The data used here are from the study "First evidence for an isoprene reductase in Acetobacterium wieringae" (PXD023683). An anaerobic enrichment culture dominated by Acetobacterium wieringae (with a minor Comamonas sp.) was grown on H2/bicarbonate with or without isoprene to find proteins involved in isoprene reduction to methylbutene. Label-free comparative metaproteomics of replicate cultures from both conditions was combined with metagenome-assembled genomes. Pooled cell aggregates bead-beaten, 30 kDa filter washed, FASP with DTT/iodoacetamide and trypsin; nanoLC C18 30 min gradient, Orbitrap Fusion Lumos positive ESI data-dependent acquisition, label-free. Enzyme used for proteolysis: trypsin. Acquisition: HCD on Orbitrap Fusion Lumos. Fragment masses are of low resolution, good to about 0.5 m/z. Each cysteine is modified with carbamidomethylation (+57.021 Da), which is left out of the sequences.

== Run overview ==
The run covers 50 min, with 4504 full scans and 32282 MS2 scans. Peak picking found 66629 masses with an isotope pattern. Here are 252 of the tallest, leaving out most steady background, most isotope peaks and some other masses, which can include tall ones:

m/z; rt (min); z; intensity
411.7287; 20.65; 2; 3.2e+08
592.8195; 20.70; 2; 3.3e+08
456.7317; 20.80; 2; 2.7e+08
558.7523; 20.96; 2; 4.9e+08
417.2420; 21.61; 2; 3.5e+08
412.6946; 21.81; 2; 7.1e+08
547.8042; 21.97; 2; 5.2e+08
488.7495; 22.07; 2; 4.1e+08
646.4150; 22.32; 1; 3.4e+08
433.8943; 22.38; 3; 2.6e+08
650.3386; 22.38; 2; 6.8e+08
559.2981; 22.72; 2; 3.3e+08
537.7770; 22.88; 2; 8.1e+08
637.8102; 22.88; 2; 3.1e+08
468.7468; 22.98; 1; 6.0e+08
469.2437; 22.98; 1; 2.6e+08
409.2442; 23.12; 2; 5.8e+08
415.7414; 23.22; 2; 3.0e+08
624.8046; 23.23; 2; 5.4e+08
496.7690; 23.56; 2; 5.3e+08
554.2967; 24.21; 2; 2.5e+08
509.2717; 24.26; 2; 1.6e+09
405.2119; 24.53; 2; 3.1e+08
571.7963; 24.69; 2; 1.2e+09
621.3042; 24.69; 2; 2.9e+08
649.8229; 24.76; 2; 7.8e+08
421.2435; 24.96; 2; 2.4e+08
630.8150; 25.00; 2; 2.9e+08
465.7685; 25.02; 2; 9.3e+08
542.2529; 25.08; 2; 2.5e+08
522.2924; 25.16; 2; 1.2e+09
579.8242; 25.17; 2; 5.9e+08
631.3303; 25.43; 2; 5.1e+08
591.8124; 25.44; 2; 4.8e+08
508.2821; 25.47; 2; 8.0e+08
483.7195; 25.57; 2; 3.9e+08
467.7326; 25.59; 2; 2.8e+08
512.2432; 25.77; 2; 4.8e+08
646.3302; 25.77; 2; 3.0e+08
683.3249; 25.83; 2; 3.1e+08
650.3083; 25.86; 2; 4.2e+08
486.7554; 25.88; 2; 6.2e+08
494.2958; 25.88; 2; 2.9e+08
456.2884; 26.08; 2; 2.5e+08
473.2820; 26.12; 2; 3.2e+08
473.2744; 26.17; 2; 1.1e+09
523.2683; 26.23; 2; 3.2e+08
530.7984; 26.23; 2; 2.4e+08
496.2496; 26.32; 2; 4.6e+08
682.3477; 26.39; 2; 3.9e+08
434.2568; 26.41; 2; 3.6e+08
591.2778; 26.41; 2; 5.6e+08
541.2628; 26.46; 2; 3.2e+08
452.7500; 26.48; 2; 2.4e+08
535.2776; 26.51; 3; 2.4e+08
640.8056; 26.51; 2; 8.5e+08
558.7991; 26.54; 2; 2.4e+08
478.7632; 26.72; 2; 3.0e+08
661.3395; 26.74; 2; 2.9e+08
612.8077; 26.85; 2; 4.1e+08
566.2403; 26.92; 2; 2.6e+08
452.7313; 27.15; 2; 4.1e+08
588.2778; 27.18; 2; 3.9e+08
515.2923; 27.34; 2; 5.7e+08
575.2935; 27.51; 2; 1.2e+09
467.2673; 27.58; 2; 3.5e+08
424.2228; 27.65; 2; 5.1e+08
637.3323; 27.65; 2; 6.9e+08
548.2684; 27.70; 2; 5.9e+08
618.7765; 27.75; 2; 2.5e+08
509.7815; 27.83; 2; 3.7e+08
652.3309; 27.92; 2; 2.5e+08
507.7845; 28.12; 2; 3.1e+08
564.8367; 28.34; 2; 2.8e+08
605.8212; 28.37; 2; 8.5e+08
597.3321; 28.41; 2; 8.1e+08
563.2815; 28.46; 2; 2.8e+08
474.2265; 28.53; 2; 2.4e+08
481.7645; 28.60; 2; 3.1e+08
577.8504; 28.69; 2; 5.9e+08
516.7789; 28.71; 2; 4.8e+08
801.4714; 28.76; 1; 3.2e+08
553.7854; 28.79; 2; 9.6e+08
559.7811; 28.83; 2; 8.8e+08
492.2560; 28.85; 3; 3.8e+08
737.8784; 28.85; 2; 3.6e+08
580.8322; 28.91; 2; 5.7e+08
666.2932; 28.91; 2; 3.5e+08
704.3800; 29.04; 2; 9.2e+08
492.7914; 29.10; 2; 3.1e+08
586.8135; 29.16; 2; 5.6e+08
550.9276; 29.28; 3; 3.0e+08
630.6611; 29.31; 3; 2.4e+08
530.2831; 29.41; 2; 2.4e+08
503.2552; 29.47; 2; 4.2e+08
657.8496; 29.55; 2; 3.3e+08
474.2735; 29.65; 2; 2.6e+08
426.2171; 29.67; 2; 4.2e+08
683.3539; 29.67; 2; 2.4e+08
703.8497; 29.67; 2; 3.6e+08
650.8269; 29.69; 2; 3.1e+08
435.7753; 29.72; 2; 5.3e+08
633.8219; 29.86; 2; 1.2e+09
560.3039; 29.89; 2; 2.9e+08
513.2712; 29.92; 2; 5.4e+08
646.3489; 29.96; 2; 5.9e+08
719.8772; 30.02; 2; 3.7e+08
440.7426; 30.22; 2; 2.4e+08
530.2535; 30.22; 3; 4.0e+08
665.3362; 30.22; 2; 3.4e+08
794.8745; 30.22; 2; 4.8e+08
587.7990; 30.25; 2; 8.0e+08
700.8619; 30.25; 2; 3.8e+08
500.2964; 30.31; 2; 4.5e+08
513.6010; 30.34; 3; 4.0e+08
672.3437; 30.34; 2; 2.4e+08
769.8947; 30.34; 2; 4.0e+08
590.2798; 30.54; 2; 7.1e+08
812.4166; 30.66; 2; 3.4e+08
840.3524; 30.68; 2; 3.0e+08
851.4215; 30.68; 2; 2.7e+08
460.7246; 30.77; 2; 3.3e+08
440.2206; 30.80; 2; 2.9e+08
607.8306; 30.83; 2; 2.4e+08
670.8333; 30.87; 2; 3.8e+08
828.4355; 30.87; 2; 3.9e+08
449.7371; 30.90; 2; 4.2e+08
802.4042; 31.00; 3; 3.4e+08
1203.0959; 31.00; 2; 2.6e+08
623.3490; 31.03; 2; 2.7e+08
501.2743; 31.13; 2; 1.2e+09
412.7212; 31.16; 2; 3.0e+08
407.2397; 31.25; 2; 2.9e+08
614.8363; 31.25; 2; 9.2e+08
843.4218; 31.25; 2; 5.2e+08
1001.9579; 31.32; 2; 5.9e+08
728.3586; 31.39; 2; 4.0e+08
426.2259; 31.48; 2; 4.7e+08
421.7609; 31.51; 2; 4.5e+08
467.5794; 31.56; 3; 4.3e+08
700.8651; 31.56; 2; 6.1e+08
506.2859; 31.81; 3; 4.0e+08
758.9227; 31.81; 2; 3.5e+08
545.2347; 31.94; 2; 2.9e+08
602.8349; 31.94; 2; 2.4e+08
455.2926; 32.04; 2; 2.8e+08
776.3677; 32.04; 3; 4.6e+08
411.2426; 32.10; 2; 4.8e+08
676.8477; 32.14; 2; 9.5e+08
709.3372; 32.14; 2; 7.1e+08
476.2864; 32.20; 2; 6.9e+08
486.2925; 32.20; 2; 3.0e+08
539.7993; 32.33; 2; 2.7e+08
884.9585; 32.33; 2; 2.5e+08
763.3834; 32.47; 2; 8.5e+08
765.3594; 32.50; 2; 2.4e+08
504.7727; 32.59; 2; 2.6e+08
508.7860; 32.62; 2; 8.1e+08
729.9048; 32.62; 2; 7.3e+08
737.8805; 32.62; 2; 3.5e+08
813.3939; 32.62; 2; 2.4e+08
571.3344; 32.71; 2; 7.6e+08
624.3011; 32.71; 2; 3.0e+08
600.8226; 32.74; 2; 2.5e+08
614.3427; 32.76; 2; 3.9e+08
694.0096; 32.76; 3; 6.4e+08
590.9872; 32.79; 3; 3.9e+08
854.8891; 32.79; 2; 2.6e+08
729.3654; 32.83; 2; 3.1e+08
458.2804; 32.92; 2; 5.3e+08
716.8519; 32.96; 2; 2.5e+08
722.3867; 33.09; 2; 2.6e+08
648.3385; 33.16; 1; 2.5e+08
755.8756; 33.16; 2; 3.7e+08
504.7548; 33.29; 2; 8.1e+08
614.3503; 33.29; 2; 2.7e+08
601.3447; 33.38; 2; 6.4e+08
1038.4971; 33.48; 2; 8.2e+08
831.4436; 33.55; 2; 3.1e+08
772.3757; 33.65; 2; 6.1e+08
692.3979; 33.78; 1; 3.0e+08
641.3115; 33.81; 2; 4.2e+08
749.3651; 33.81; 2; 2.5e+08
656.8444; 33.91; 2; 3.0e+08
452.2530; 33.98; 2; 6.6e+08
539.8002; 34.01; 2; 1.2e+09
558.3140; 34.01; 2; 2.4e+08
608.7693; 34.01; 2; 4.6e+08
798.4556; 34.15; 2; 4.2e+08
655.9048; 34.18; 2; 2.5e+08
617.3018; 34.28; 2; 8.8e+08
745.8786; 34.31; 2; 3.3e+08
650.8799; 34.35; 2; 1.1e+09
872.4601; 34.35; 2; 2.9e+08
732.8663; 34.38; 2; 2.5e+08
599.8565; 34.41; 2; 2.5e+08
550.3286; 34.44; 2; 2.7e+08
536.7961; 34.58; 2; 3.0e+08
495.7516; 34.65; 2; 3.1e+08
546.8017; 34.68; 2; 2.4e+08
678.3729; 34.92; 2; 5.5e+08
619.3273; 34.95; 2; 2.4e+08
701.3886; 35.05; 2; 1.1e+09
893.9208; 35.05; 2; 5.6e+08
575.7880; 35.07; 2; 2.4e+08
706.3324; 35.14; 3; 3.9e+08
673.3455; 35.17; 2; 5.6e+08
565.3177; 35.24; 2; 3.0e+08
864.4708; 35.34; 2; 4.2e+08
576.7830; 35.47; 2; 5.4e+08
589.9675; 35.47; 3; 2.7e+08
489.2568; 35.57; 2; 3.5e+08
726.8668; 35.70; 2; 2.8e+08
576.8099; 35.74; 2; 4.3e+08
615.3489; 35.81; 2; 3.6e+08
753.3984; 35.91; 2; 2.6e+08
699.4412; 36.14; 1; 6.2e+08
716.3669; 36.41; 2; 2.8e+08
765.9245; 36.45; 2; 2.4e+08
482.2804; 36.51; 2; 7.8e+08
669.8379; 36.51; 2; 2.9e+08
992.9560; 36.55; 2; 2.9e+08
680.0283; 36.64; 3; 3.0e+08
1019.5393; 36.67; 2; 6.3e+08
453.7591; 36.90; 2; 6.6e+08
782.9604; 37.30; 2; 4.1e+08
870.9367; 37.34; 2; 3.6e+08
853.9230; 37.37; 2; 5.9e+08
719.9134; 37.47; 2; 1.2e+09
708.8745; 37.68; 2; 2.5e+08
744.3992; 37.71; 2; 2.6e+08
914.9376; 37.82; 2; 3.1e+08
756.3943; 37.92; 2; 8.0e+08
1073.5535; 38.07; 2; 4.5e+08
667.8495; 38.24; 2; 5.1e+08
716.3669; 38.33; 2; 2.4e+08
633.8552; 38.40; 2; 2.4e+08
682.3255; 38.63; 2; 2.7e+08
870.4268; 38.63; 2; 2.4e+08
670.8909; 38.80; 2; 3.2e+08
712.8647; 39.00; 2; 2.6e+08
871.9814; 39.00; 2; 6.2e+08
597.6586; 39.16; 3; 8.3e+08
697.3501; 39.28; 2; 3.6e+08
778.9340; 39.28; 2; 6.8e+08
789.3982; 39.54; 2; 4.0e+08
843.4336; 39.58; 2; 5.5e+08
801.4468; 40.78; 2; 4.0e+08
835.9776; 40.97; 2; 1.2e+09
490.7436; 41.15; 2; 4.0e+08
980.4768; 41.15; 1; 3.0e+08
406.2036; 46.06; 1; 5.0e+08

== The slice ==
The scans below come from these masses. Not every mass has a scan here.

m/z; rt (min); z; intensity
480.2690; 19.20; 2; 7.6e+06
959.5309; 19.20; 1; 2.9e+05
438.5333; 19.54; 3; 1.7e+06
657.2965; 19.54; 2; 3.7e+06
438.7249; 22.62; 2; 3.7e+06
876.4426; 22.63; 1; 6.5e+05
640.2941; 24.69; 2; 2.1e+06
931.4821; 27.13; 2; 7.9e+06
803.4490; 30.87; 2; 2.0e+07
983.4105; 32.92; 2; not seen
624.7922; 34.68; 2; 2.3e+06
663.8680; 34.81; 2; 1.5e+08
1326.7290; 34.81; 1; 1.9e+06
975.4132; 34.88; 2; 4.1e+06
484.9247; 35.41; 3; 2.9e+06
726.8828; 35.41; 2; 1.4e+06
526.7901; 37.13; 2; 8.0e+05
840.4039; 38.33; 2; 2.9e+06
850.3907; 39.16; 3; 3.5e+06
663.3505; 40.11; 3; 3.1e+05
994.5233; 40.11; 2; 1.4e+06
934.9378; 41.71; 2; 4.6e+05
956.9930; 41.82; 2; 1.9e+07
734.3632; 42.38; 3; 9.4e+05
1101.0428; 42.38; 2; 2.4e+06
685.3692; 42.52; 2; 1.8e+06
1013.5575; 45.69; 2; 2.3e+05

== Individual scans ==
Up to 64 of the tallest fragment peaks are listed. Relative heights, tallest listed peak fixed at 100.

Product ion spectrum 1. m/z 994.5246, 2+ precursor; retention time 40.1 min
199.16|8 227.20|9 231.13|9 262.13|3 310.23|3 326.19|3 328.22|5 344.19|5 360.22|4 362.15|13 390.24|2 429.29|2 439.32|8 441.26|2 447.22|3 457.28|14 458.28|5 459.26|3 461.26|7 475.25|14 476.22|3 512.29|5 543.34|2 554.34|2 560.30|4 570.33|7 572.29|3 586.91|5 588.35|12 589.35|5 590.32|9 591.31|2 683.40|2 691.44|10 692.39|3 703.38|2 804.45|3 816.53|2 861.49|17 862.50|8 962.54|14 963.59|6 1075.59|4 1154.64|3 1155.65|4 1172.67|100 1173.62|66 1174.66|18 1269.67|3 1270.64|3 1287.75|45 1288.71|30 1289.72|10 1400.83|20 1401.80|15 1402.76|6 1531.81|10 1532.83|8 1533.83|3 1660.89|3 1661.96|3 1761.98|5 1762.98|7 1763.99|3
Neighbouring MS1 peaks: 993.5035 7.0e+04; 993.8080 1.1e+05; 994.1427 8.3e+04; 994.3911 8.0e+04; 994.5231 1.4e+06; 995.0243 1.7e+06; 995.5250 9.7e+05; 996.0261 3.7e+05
Ranked matches:
1) IITEMIDPLTGITEAQSR (confident)
Ions assigned: 199.16 = a2; 227.20 = b2; 262.13 = y2; 310.23 = b3-H2O; 328.22 = b3; 390.24 = y3; 429.29 = a4; 439.32 = b4-H2O; 457.28 = b4; 458.28 = b4+i; 461.26 = y4; 560.30 = a5; 570.33 = b5-H2O; 572.29 = y5-H2O; 586.91 = y11²⁺; 588.35 = b5; 589.35 = b5+i; 590.32 = y5; 591.31 = y5+i; 683.40 = b6-H2O; 691.44 = y6; 692.39 = y6+i; 804.45 = y7; 816.53 = b7; 861.49 = y8; 862.50 = y8+i; 962.54 = y9; 963.59 = y9+i; 1075.59 = y10; 1154.64 = y11-H2O; 1155.65 = y11-NH3; 1172.67 = y11; 1173.62 = y11+i; 1269.67 = y12-H2O; 1287.75 = y12; 1288.71 = y12+i; 1400.83 = y13; 1401.80 = y13+i; 1531.81 = y14; 1532.83 = y14+i; 1660.89 = y15; 1661.96 = y15+i; 1761.98 = y16; 1762.98 = y16+i

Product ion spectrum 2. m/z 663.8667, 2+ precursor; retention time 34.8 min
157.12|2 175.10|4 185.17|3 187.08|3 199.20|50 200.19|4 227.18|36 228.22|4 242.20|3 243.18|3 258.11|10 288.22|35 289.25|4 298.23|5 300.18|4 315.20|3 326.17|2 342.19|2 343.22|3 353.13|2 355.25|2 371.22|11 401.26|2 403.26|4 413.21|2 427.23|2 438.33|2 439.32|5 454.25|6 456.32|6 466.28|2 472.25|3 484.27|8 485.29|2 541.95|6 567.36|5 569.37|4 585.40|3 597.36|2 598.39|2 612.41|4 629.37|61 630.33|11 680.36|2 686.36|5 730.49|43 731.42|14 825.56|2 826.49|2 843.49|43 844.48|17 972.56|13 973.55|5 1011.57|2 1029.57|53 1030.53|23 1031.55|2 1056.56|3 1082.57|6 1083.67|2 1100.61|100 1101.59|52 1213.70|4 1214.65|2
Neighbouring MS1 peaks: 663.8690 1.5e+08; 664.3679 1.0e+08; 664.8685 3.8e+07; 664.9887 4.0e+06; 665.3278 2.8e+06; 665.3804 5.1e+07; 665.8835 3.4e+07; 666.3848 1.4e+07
Ranked matches:
1) LLAGELTPEDLR (confident)
Ions assigned: 157.12 = y1-H2O; 175.10 = y1; 199.20 = a2; 227.18 = b2; 288.22 = y2; 298.23 = b3; 355.25 = b4; 403.26 = y3; 456.32 = a5; 466.28 = b5-H2O; 484.27 = b5; 485.29 = b5+i; 569.37 = a6; 597.36 = b6; 612.41 = y5-NH3; 629.37 = y5; 630.33 = y5+i; 730.49 = y6; 731.42 = y6+i; 825.56 = y7-H2O; 843.49 = y7; 844.48 = y7+i; 972.56 = y8; 973.55 = y8+i; 1029.57 = y9; 1030.53 = y9+i; 1082.57 = y10-H2O; 1083.67 = y10-H2O+i; 1100.61 = y10; 1101.59 = y10+i; 1213.70 = y11; 1214.65 = y11+i

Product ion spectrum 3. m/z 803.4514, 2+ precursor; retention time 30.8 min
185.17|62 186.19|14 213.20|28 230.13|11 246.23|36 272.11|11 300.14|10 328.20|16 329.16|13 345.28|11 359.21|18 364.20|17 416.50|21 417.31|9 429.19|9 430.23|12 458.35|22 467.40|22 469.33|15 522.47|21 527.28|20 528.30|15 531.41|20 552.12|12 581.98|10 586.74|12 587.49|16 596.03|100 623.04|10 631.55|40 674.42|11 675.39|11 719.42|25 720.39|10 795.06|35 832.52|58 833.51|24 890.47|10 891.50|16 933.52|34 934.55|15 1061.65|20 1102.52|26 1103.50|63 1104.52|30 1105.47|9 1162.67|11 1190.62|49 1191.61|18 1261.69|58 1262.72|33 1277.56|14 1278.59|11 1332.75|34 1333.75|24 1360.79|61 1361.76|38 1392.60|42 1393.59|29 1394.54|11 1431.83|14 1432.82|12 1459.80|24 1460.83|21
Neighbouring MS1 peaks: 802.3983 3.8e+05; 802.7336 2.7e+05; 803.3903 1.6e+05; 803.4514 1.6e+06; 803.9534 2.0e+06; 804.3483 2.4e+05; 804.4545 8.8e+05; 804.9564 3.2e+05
Ranked matches:
1) RQAISYITQEAVVK (confident)
Ions assigned: 246.23 = y2; 328.20 = a3; 345.28 = y3; 467.40 = b8²⁺; 469.33 = b4; 527.28 = y5-H2O; 531.41 = b9²⁺; 596.03 = b10²⁺; 631.55 = b11²⁺; 719.42 = b6; 720.39 = b6+i; 832.52 = b7; 833.51 = b7+i; 933.52 = b8; 934.55 = b8+i; 1061.65 = b9; 1162.67 = a10; 1190.62 = b10; 1191.61 = b10+i; 1261.69 = b11; 1262.72 = b11+i; 1360.79 = b12; 1361.76 = b12+i; 1431.83 = y13-H2O or a13; 1459.80 = b13; 1460.83 = b13+i

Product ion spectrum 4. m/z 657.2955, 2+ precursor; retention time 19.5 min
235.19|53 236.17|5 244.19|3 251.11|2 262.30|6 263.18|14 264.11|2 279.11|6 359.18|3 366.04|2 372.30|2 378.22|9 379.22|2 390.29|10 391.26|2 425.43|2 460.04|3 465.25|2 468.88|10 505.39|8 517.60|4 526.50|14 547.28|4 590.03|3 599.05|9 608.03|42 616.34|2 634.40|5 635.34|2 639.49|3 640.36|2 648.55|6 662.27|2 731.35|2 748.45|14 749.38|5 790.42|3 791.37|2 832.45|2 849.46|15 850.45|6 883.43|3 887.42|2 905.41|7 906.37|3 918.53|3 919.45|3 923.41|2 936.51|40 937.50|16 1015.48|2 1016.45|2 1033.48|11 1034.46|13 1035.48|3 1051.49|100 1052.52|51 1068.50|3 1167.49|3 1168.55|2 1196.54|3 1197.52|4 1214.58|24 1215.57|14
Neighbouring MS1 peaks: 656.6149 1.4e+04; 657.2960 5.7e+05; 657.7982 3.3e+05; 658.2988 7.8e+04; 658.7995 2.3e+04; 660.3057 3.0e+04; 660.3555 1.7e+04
Ranked matches:
1) VYDSTNEDKDK (confident)
Ions assigned: 235.19 = a2; 244.19 = y2-H2O; 262.30 = y2; 263.18 = b2; 378.22 = b3; 379.22 = b3+i; 390.29 = y3; 391.26 = y3+i; 465.25 = b4; 468.88 = y8²⁺; 505.39 = y4; 526.50 = y9²⁺; 599.05 = y10-H2O²⁺; 608.03 = y10²⁺; 616.34 = y5-H2O; 634.40 = y5; 635.34 = y5+i; 648.55 = precursor-H2O²⁺; 731.35 = y6-NH3; 748.45 = y6; 749.38 = y6+i; 849.46 = y7; 850.45 = y7+i; 918.53 = y8-H2O; 919.45 = y8-NH3; 936.51 = y8; 937.50 = y8+i; 1033.48 = y9-H2O; 1034.46 = y9-NH3 or b9-H2O; 1051.49 = y9; 1167.49 = b10; 1168.55 = b10+i; 1196.54 = y10-H2O; 1197.52 = y10-NH3; 1214.58 = y10; 1215.57 = y10+i

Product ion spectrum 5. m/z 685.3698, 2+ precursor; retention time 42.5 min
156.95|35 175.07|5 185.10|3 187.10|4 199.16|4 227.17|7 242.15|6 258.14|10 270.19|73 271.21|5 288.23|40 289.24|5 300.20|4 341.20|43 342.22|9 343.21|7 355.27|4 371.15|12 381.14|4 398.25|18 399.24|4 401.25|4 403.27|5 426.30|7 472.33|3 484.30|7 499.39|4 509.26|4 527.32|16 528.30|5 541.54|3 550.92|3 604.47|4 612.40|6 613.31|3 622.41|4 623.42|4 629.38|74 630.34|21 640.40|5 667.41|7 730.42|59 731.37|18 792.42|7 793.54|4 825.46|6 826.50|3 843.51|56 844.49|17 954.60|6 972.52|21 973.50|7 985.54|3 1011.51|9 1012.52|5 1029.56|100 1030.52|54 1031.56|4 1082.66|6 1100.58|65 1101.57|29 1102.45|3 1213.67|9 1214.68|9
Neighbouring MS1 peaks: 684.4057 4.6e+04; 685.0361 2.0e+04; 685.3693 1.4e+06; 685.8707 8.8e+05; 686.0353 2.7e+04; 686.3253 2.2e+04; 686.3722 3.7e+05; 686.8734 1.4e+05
Against scan 2, the neutral mass is about 43.01 Da heavier. Recurring here: that scan's y3, y5, y6, y7, y8, y9, y10 and y11. Moved by the same mass: scan 2's b2 to 270.19, b3 to 341.20, b4 to 398.25, b5 to 527.32, b6 to 640.40.
Ranked matches:
1) [Carbamyl]-LLAGELTPEDLR (probable)
Ions assigned: 175.07 = y1; 242.15 = a2; 270.19 = b2; 288.23 = y2; 341.20 = b3; 398.25 = b4; 399.24 = b4+i; 403.27 = y3; 499.39 = a5; 509.26 = b5-H2O; 527.32 = b5; 528.30 = b5+i; 550.92 = y10²⁺; 622.41 = b6-H2O; 629.38 = y5; 630.34 = y5+i; 640.40 = b6; 730.42 = y6; 731.37 = y6+i; 825.46 = y7-H2O; 843.51 = y7; 844.49 = y7+i; 954.60 = y8-H2O; 972.52 = y8; 973.50 = y8+i; 1011.51 = y9-H2O; 1029.56 = y9; 1030.52 = y9+i; 1100.58 = y10; 1101.57 = y10+i; 1213.67 = y11; 1214.68 = y11+i

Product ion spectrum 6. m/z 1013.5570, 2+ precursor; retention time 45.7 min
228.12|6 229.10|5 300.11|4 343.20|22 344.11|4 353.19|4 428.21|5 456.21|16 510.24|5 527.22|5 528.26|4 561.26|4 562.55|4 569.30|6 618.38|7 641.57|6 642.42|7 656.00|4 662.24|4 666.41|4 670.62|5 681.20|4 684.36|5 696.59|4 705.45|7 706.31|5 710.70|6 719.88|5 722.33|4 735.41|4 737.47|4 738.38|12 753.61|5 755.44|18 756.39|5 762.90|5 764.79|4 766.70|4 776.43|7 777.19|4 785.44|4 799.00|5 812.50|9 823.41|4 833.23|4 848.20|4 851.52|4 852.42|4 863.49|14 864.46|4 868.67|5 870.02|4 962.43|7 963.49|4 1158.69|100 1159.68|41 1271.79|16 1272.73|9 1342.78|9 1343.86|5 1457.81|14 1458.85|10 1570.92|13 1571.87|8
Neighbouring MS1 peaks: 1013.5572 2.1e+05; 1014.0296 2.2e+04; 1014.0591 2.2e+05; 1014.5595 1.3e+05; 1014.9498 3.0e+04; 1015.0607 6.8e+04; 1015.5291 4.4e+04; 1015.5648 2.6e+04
Ranked matches:
1) DLNILDALPVVSASGVDSLK (confident)
Ions assigned: 229.10 = b2; 343.20 = b3; 428.21 = a4; 456.21 = b4; 561.26 = y5; 569.30 = b5; 618.38 = y6; 666.41 = b6-H2O; 684.36 = b6; 705.45 = y7; 737.47 = b7-H2O; 738.38 = b7-NH3; 755.44 = b7; 756.39 = b7+i; 776.43 = y8; 851.52 = b8-NH3; 863.49 = y9; 864.46 = y9+i; 1158.69 = y12; 1159.68 = y12+i; 1271.79 = y13; 1272.73 = y13+i; 1342.78 = y14; 1343.86 = y14+i; 1457.81 = y15; 1458.85 = y15+i; 1570.92 = y16; 1571.87 = y16+i

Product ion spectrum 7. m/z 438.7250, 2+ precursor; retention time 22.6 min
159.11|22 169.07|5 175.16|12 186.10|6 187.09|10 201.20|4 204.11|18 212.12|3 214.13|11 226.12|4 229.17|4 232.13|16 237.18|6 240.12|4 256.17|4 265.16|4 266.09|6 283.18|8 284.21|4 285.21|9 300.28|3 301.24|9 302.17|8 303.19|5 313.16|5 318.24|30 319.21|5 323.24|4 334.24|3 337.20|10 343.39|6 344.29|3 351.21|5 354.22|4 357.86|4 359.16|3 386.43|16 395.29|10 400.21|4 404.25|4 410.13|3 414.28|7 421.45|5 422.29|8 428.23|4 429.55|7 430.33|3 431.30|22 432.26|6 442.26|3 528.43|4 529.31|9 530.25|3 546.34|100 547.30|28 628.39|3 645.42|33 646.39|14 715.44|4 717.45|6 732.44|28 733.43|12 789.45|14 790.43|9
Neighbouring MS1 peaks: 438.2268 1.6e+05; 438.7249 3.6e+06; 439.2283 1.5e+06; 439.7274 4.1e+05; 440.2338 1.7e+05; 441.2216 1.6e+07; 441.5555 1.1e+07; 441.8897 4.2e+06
Ranked matches:
1) SGSVDINGK (confident)
Ions assigned: 187.09 = y2-NH3; 204.11 = a3 or y2; 214.13 = b3-H2O; 232.13 = b3; 300.28 = y3-H2O; 301.24 = y3-NH3; 313.16 = b4-H2O; 318.24 = y3; 386.43 = y8-H2O²⁺; 395.29 = y8²⁺; 414.28 = y4-NH3; 428.23 = b5-H2O; 431.30 = y4; 432.26 = y4+i; 529.31 = y5-NH3; 530.25 = y5-NH3+i; 546.34 = y5; 547.30 = y5+i; 628.39 = y6-NH3; 645.42 = y6; 646.39 = y6+i; 715.44 = y7-NH3; 732.44 = y7; 733.43 = y7+i; 789.45 = y8; 790.43 = y8+i

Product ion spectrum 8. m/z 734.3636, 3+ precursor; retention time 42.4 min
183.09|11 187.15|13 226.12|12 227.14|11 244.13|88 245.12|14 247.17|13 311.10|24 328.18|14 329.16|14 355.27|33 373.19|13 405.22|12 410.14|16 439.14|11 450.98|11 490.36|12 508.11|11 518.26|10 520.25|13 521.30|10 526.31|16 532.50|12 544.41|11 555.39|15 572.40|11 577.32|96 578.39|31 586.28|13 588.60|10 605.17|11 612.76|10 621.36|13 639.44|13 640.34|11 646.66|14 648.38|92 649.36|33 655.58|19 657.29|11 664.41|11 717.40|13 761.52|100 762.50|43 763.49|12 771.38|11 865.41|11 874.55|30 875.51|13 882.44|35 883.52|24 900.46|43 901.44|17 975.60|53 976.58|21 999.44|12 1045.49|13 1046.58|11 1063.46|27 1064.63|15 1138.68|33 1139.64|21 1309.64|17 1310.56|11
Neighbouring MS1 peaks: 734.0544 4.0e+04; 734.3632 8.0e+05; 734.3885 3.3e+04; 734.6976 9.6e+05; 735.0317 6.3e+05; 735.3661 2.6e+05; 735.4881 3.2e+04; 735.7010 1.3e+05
Ranked matches:
1) EAQQSLNEYYTILAGFEPK (confident)
Ions assigned: 183.09 = b2-H2O; 187.15 = y3²⁺; 244.13 = y2; 311.10 = b3-H2O; 355.27 = y3-H2O; 373.19 = y3; 439.14 = b4-H2O; 520.25 = y4; 526.31 = b5-H2O; 532.50 = b9²⁺; 544.41 = b5; 577.32 = y5; 578.39 = y5+i; 639.44 = b6-H2O; 648.38 = y6; 649.36 = y6+i; 657.29 = b6; 664.41 = b11²⁺; 761.52 = y7; 762.50 = y7+i; 771.38 = b7; 874.55 = y8; 875.51 = y8+i; 882.44 = b8-H2O; 883.52 = b8-H2O+i; 900.46 = b8; 901.44 = b8+i; 975.60 = y9; 976.58 = y9+i; 1045.49 = b9-H2O; 1046.58 = b9-H2O+i; 1063.46 = b9; 1064.63 = b9+i; 1138.68 = y10; 1139.64 = y10+i; 1309.64 = b11-H2O; 1310.56 = b11-H2O+i

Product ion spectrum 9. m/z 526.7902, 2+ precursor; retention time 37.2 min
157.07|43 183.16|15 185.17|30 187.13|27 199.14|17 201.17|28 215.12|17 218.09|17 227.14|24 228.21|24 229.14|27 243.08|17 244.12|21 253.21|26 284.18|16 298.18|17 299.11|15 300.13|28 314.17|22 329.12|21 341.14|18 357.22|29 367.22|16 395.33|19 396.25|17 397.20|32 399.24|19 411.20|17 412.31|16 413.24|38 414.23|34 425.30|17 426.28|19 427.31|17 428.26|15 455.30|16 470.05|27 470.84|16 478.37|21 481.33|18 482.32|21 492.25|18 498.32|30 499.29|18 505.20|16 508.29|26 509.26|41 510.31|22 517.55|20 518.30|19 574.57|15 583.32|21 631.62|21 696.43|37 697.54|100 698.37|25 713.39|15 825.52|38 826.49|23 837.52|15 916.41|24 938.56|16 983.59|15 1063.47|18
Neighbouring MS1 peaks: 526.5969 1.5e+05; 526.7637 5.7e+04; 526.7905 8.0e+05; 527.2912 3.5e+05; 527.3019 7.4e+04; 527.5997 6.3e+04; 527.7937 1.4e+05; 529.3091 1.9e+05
Ranked matches:
1) [Carbamyl]-ALEILEHGK (possible)
Ions assigned: 187.13 = y2-NH3; 228.21 = b2; 329.12 = a3; 341.14 = y3; 357.22 = b3; 413.24 = y7²⁺; 583.32 = y5; 696.43 = y6; 825.52 = y7; 826.49 = y7+i; 938.56 = y8

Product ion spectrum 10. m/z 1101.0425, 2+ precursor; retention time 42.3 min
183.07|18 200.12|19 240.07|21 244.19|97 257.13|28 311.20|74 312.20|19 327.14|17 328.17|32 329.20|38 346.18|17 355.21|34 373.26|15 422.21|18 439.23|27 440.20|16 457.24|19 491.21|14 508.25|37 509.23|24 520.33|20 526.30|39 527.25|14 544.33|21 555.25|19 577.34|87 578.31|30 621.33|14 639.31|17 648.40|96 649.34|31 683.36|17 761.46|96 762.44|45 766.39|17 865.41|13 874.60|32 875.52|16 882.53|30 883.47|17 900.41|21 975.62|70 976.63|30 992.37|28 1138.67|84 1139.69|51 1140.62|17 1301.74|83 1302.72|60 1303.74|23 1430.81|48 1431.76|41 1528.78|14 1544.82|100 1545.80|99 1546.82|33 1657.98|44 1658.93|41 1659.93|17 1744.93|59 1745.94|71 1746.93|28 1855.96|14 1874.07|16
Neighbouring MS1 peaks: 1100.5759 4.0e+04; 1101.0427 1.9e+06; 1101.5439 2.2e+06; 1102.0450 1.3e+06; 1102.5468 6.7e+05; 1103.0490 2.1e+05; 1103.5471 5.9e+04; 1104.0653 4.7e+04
The same neutral mass as scan 8, at another charge and at about the same time. Recurring here: scan 8's y3, y4, y5, y6, y7, y8, y9 and y10.
Ranked matches:
1) EAQQSLNEYYTILAGFEPK (confident)
Ions assigned: 183.07 = b2-H2O; 244.19 = y2; 311.20 = b3-H2O; 329.20 = b3; 355.21 = y3-H2O; 373.26 = y3; 439.23 = b4-H2O; 457.24 = b4; 520.33 = y4; 526.30 = b5-H2O; 544.33 = b5; 577.34 = y5; 578.31 = y5+i; 639.31 = b6-H2O; 648.40 = y6; 649.34 = y6+i; 761.46 = y7; 762.44 = y7+i; 874.60 = y8; 875.52 = y8+i; 882.53 = b8-H2O; 900.41 = b8; 975.62 = y9; 976.63 = y9+i; 1138.67 = y10; 1139.69 = y10+i; 1301.74 = y11; 1302.72 = y11+i; 1430.81 = y12; 1431.76 = y12+i; 1544.82 = y13; 1545.80 = y13+i; 1657.98 = y14; 1658.93 = y14+i; 1744.93 = y15; 1745.94 = y15+i; 1855.96 = y16-NH3

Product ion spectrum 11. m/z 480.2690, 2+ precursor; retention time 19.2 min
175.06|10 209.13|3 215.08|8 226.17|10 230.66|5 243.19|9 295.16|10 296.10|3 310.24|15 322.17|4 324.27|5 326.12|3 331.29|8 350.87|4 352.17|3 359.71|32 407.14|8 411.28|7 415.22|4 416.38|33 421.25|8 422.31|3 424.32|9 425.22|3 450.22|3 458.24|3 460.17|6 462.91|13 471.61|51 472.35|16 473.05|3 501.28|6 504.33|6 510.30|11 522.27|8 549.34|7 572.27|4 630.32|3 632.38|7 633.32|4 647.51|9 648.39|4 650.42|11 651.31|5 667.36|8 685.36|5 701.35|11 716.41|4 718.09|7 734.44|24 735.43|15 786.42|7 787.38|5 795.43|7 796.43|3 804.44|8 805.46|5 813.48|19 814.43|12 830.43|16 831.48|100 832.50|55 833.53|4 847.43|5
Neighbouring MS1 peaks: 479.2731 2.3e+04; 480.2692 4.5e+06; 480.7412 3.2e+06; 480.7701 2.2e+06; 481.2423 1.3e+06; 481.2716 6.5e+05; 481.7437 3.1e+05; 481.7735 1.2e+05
Ranked matches:
1) KPSHVTYK (confident)
Ions assigned: 209.13 = b2-NH3; 226.17 = b2; 295.16 = b3-H2O; 310.24 = y2; 324.27 = y5²⁺; 411.28 = y3; 416.38 = y7²⁺; 450.22 = b4; 471.61 = precursor-H2O²⁺; 510.30 = y4; 549.34 = b5; 632.38 = b6-H2O; 647.51 = y5; 648.39 = y5+i; 650.42 = b6; 651.31 = b6+i; 716.41 = y6-H2O; 734.44 = y6; 735.43 = y6+i; 795.43 = b7-H2O; 813.48 = b7; 831.48 = y7; 832.50 = y7+i

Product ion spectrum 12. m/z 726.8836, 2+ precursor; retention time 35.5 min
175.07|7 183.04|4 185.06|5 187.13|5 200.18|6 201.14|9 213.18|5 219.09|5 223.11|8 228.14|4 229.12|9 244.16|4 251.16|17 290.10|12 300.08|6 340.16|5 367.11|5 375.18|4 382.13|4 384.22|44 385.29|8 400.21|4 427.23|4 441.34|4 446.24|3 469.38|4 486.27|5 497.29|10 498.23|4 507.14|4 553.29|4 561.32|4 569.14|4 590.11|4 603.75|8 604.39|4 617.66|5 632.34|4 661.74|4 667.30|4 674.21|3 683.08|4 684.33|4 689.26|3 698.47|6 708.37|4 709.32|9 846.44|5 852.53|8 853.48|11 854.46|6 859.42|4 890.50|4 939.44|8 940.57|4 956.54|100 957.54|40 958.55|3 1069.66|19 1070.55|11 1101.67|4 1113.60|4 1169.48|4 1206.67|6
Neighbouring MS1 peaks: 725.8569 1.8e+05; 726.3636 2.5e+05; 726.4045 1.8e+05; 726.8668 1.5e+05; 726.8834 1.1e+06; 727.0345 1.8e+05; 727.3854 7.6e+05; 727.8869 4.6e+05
Ranked matches:
1) FVHLPNILNDDR (confident)
Ions assigned: 175.07 = y1; 219.09 = a2; 229.12 = b2-H2O; 290.10 = y2; 384.22 = b3; 385.29 = b3+i; 469.38 = a4; 497.29 = b4; 498.23 = b4+i; 603.75 = y10²⁺; 632.34 = y5; 708.37 = b6; 859.42 = y7; 939.44 = y8-NH3; 940.57 = y8-NH3+i; 956.54 = y8; 957.54 = y8+i; 1069.66 = y9; 1070.55 = y9+i; 1206.67 = y10

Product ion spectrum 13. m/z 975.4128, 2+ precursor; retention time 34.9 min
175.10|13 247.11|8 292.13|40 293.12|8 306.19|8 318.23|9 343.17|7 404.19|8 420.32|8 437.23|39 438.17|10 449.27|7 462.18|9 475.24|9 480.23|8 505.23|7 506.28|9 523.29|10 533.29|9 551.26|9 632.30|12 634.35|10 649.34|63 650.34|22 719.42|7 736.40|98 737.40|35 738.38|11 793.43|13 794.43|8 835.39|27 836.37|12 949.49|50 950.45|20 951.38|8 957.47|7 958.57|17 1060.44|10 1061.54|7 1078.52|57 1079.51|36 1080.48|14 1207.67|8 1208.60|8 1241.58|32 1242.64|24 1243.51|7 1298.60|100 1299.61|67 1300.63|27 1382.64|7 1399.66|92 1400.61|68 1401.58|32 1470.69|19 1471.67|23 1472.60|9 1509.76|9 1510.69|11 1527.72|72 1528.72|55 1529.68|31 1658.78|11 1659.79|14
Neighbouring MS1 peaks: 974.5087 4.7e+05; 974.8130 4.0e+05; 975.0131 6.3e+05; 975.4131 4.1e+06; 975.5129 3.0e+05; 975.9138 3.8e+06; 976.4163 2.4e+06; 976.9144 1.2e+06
Ranked matches:
1) SGFMGATGYENVSPDMMR (confident)
Ions assigned: 175.10 = y1; 292.13 = b3; 306.19 = y2; 420.32 = y3-NH3; 437.23 = y3; 438.17 = y3+i; 462.18 = b5-H2O; 480.23 = b5; 523.29 = a6; 533.29 = b6-H2O; 551.26 = b6; 632.30 = y5-NH3; 634.35 = b7-H2O; 649.34 = y5; 650.34 = y5+i; 719.42 = y6-NH3; 736.40 = y6; 737.40 = y6+i; 835.39 = y7; 836.37 = y7+i; 949.49 = y8; 950.45 = y8+i; 1060.44 = y9-H2O; 1078.52 = y9; 1079.51 = y9+i; 1241.58 = y10; 1242.64 = y10+i; 1298.60 = y11; 1299.61 = y11+i; 1382.64 = y12-NH3; 1399.66 = y12; 1400.61 = y12+i; 1470.69 = y13; 1509.76 = y14-H2O; 1510.69 = y14-NH3; 1527.72 = y14; 1528.72 = y14+i; 1658.78 = y15; 1659.79 = y15+i

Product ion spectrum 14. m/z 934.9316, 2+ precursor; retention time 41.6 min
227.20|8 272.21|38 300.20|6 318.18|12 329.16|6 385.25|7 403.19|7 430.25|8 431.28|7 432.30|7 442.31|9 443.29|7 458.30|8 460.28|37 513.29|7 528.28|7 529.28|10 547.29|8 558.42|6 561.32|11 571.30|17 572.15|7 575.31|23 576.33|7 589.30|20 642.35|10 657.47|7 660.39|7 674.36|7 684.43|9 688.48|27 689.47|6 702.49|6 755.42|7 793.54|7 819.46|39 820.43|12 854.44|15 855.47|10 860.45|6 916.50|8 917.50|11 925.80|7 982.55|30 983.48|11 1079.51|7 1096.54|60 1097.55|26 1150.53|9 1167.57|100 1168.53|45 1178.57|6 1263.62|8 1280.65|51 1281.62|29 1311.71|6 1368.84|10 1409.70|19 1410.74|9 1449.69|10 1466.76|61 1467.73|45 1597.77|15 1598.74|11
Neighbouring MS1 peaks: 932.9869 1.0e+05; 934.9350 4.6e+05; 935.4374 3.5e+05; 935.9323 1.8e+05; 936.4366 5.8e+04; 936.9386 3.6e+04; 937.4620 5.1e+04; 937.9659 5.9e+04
Ranked matches:
1) TGLMGEIANYMLDNNGR (confident)
Ions assigned: 272.21 = b3; 329.16 = y3-NH3; 385.25 = b4-H2O; 403.19 = b4; 442.31 = b5-H2O or y4-H2O; 460.28 = y4 or b5; 558.42 = y5-NH3; 561.32 = a6; 571.30 = b6-H2O; 572.15 = b6-H2O+i; 575.31 = y5; 576.33 = y5+i; 589.30 = b6; 674.36 = a7; 684.43 = b7-H2O; 688.48 = y6; 689.47 = y6+i; 702.49 = b7; 755.42 = b8-H2O; 819.46 = y7; 820.43 = y7+i; 982.55 = y8; 983.48 = y8+i; 1079.51 = y9-NH3; 1096.54 = y9; 1097.55 = y9+i; 1150.53 = y10-NH3; 1167.57 = y10; 1168.53 = y10+i; 1263.62 = y11-NH3; 1280.65 = y11; 1281.62 = y11+i; 1409.70 = y12 or b13; 1449.69 = y13-NH3; 1466.76 = y13; 1467.73 = y13+i; 1597.77 = y14; 1598.74 = y14+i

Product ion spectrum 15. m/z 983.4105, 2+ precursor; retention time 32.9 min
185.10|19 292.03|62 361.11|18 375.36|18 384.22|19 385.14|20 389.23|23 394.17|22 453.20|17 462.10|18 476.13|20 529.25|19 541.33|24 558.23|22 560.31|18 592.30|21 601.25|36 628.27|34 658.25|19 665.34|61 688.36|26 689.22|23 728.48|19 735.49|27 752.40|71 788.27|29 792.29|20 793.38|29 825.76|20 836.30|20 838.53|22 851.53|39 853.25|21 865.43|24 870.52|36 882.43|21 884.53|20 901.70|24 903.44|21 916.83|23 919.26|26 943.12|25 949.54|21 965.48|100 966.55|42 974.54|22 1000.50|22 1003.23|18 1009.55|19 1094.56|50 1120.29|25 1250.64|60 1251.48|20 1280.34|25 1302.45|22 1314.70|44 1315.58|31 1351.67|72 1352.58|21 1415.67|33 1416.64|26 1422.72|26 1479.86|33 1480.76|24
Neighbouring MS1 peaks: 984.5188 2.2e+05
Against scan 13, the neutral mass is about 16.00 Da heavier. Recurring here: that scan's b3. Shifted by that mass: scan 13's y3 to 453.20, y5 to 665.34, y6 to 752.40, y7 to 851.53, y8 to 965.48.
Ranked matches:
1) SGFMGATGYENVSPDM[Oxidation]MR (possible)
2) SGFMGATGYENVSPDMM[Oxidation]R (possible)
The peaks do not settle the modification site.
Ions assigned (best match): 292.03 = b3; 453.20 = y3; 665.34 = y5; 752.40 = y6; 851.53 = y7; 965.48 = y8; 966.55 = y8+i; 974.54 = precursor-H2O²⁺; 1094.56 = y9; 1314.70 = y11; 1315.58 = y11+i; 1415.67 = y12; 1416.64 = y12+i

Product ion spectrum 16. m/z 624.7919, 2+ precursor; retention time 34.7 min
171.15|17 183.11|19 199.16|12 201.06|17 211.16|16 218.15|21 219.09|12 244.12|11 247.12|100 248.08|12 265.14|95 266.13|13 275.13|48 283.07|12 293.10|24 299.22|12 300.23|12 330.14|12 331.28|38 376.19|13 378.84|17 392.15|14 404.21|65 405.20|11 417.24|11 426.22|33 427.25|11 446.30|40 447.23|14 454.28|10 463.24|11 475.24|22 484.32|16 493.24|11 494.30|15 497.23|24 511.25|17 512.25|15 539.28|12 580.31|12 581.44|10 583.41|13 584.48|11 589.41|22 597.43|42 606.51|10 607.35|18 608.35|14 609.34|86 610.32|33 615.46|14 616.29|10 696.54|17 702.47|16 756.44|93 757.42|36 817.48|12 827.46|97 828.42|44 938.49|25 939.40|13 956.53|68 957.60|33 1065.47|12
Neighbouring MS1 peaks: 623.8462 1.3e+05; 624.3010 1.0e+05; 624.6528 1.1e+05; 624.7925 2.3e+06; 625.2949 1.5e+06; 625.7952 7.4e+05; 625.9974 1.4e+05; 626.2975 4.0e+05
Ranked matches:
1) EYEAFYDLAK (confident)
Ions assigned: 218.15 = y2; 265.14 = a2; 275.13 = b2-H2O; 293.10 = b2; 331.28 = y3; 378.84 = y6²⁺; 404.21 = b3-H2O; 405.20 = b3-H2O+i; 446.30 = y4; 447.23 = y4+i; 475.24 = b4-H2O; 493.24 = b4; 609.34 = y5; 610.32 = y5+i; 756.44 = y6; 757.42 = y6+i; 827.46 = y7; 828.42 = y7+i; 938.49 = y8-H2O; 939.40 = y8-H2O+i; 956.53 = y8; 957.60 = y8+i

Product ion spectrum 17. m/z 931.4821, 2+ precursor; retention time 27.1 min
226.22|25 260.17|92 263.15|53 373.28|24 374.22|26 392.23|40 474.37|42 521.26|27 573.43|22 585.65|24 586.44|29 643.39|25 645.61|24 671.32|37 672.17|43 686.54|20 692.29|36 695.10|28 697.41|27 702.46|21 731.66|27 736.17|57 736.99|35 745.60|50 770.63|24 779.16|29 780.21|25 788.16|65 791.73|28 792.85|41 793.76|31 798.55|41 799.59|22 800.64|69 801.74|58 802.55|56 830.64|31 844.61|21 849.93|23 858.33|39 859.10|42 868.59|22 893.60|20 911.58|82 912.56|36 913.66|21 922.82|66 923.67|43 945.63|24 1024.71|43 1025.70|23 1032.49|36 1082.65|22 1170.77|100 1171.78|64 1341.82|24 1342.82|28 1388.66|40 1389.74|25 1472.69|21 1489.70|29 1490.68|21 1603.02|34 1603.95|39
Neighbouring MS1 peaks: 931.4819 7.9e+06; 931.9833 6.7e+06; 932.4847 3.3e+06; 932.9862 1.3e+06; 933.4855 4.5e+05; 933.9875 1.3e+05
Ranked matches:
1) FDEEGNPKDKEVTIIK (confident)
Ions assigned: 260.17 = y2; 263.15 = b2; 373.28 = y3; 374.22 = b3-H2O; 392.23 = b3; 474.37 = y4; 521.26 = b4; 573.43 = y5; 645.61 = b11²⁺; 671.32 = y12²⁺; 692.29 = b6; 695.10 = b12²⁺; 702.46 = y6; 736.17 = y13²⁺; 745.60 = b13²⁺; 800.64 = y14²⁺; 830.64 = y7; 858.33 = y15²⁺ or b15²⁺; 922.82 = precursor-H2O²⁺; 945.63 = y8; 1032.49 = b9; 1170.77 = y10; 1171.78 = y10+i; 1341.82 = y12; 1388.66 = b12; 1389.74 = b12+i; 1472.69 = b13-NH3; 1489.70 = b13; 1490.68 = b13+i

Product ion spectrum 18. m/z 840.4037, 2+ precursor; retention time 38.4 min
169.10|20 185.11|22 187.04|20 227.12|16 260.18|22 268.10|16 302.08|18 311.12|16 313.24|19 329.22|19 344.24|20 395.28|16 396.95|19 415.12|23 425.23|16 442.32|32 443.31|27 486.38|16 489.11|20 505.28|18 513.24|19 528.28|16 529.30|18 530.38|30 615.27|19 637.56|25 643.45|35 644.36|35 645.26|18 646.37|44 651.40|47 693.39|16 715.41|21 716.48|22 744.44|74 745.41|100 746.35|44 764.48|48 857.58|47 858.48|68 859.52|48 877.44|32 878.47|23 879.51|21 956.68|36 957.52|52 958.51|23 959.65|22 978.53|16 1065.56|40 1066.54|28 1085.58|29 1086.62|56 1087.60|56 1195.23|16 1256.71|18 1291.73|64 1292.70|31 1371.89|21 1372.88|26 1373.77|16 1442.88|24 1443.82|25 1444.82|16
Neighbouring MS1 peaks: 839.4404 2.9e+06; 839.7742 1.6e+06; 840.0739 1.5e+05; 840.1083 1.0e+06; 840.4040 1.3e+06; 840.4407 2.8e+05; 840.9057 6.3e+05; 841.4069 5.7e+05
Ranked matches:
1) ADDSPESTILFDELK (confident)
Ions assigned: 169.10 = b2-H2O; 187.04 = b2; 260.18 = y2; 302.08 = b3; 486.38 = b5 or y4-H2O; 615.27 = b6; 637.56 = y11-H2O²⁺; 646.37 = y11²⁺; 651.40 = y5; 764.48 = y6; 877.44 = y7; 878.47 = y7+i; 978.53 = y8; 1065.56 = y9; 1066.54 = y9+i; 1291.73 = y11; 1292.70 = y11+i

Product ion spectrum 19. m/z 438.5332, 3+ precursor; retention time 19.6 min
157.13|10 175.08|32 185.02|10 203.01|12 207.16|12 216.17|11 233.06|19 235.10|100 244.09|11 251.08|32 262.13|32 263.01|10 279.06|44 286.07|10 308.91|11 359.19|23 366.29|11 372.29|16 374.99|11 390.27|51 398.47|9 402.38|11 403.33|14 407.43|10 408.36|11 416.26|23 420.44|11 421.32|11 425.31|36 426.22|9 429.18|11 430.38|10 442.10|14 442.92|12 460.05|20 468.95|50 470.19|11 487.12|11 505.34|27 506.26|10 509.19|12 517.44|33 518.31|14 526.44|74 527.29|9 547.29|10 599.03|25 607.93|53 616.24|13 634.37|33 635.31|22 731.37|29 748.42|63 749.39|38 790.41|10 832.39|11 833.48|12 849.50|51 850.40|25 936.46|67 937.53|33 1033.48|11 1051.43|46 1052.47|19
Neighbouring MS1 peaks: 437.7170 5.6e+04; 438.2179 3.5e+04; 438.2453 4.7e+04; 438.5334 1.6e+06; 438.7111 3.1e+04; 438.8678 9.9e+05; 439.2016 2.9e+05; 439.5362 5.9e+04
The same neutral mass as scan 4, in a different charge state and at about the same time. Shared peaks include scan 4's y5, y6, y7, y8, y8²⁺, y9, y9²⁺ and y10²⁺.
Ranked matches:
1) VYDSTNEDKDK (confident)
Ions assigned: 235.10 = a2; 262.13 = y2; 372.29 = y3-H2O; 374.99 = y6²⁺; 390.27 = y3; 425.31 = y7²⁺; 468.95 = y8²⁺; 505.34 = y4; 506.26 = y4+i; 526.44 = y9²⁺; 607.93 = y10²⁺; 634.37 = y5; 731.37 = y6-NH3; 748.42 = y6; 749.39 = y6+i; 832.39 = y7-NH3; 849.50 = y7; 850.40 = y7+i; 936.46 = y8; 937.53 = y8+i; 1033.48 = y9-H2O; 1051.43 = y9

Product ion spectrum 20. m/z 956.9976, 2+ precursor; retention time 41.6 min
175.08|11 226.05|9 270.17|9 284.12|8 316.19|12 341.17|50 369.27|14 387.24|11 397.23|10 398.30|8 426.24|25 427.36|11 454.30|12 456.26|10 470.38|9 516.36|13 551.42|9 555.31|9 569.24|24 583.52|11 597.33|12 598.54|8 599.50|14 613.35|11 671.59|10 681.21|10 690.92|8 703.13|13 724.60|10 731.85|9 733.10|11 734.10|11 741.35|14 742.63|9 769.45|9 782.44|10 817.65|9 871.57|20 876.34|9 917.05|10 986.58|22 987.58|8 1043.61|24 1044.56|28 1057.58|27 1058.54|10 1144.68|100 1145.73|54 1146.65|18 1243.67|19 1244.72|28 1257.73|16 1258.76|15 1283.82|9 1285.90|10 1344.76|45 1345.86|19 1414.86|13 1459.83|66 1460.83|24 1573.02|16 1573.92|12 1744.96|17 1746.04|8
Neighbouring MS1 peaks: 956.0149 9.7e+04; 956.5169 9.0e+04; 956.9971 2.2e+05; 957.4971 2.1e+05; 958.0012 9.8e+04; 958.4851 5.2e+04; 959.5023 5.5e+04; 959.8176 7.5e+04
Ranked matches:
1) PAGDIDSLSADEIIEIVR (confident)
Ions assigned: 175.08 = y1; 226.05 = b3; 341.17 = b4; 369.27 = y3-H2O; 387.24 = y3; 426.24 = a5; 454.30 = b5; 516.36 = y4; 551.42 = b6-H2O; 569.24 = b6; 741.35 = a8; 742.63 = y6; 769.45 = b8; 871.57 = y7; 986.58 = y8; 987.58 = y8+i; 1057.58 = y9; 1058.54 = y9+i; 1144.68 = y10; 1145.73 = y10+i; 1257.73 = y11; 1258.76 = y11+i; 1344.76 = y12; 1345.86 = y12+i; 1459.83 = y13; 1460.83 = y13+i; 1573.02 = y14; 1573.92 = y14+i; 1744.96 = y16; 1746.04 = y16+i

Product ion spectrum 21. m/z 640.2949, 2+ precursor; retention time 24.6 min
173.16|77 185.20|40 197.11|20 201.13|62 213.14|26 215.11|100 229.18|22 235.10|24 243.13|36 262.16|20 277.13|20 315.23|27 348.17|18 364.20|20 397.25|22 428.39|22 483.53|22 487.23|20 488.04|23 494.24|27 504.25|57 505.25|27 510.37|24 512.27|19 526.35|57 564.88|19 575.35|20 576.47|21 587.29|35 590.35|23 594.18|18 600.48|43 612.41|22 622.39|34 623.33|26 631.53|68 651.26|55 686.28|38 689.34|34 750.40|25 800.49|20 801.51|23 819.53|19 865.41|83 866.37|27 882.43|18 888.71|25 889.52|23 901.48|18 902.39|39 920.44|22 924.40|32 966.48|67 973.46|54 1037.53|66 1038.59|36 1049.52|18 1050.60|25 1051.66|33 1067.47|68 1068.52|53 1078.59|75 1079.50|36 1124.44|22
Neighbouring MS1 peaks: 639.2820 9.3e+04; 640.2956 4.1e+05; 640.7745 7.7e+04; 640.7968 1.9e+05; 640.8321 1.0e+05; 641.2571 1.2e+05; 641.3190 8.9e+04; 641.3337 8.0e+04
Ranked matches:
1) ELATDVM[Oxidation]GNADK (confident)
Ions assigned: 215.11 = a2; 243.13 = b2; 262.16 = y2; 315.23 = y3-H2O; 397.25 = b4-H2O; 487.23 = y5-NH3; 504.25 = y5; 512.27 = b5-H2O; 631.53 = precursor-H2O²⁺; 651.26 = y6; 750.40 = y7; 865.41 = y8; 866.37 = y8+i; 966.48 = y9; 1037.53 = y10; 1038.59 = y10+i

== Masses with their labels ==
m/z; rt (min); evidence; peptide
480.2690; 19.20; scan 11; KPSHVTYK
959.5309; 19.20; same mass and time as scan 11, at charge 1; KPSHVTYK
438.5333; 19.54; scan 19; VYDSTNEDKDK
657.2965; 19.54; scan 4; VYDSTNEDKDK
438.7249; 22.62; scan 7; SGSVDINGK
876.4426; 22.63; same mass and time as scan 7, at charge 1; SGSVDINGK
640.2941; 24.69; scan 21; ELATDVM[Oxidation]GNADK
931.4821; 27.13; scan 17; FDEEGNPKDKEVTIIK
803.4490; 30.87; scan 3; RQAISYITQEAVVK
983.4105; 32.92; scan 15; SGFMGATGYENVSPDM[Oxidation]MR (site uncertain)
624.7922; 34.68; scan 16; EYEAFYDLAK
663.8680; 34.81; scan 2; LLAGELTPEDLR
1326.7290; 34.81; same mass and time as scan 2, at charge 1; LLAGELTPEDLR
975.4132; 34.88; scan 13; SGFMGATGYENVSPDMMR
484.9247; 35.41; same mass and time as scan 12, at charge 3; FVHLPNILNDDR
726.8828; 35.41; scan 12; FVHLPNILNDDR
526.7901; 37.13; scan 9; [Carbamyl]-ALEILEHGK (uncertain)
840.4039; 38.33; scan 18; ADDSPESTILFDELK
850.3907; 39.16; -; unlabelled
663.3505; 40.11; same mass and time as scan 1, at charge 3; IITEMIDPLTGITEAQSR
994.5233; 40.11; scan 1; IITEMIDPLTGITEAQSR
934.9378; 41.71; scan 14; TGLMGEIANYMLDNNGR
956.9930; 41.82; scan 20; PAGDIDSLSADEIIEIVR
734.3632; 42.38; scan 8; EAQQSLNEYYTILAGFEPK
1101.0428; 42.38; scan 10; EAQQSLNEYYTILAGFEPK
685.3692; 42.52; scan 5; [Carbamyl]-LLAGELTPEDLR
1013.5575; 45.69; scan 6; DLNILDALPVVSASGVDSLK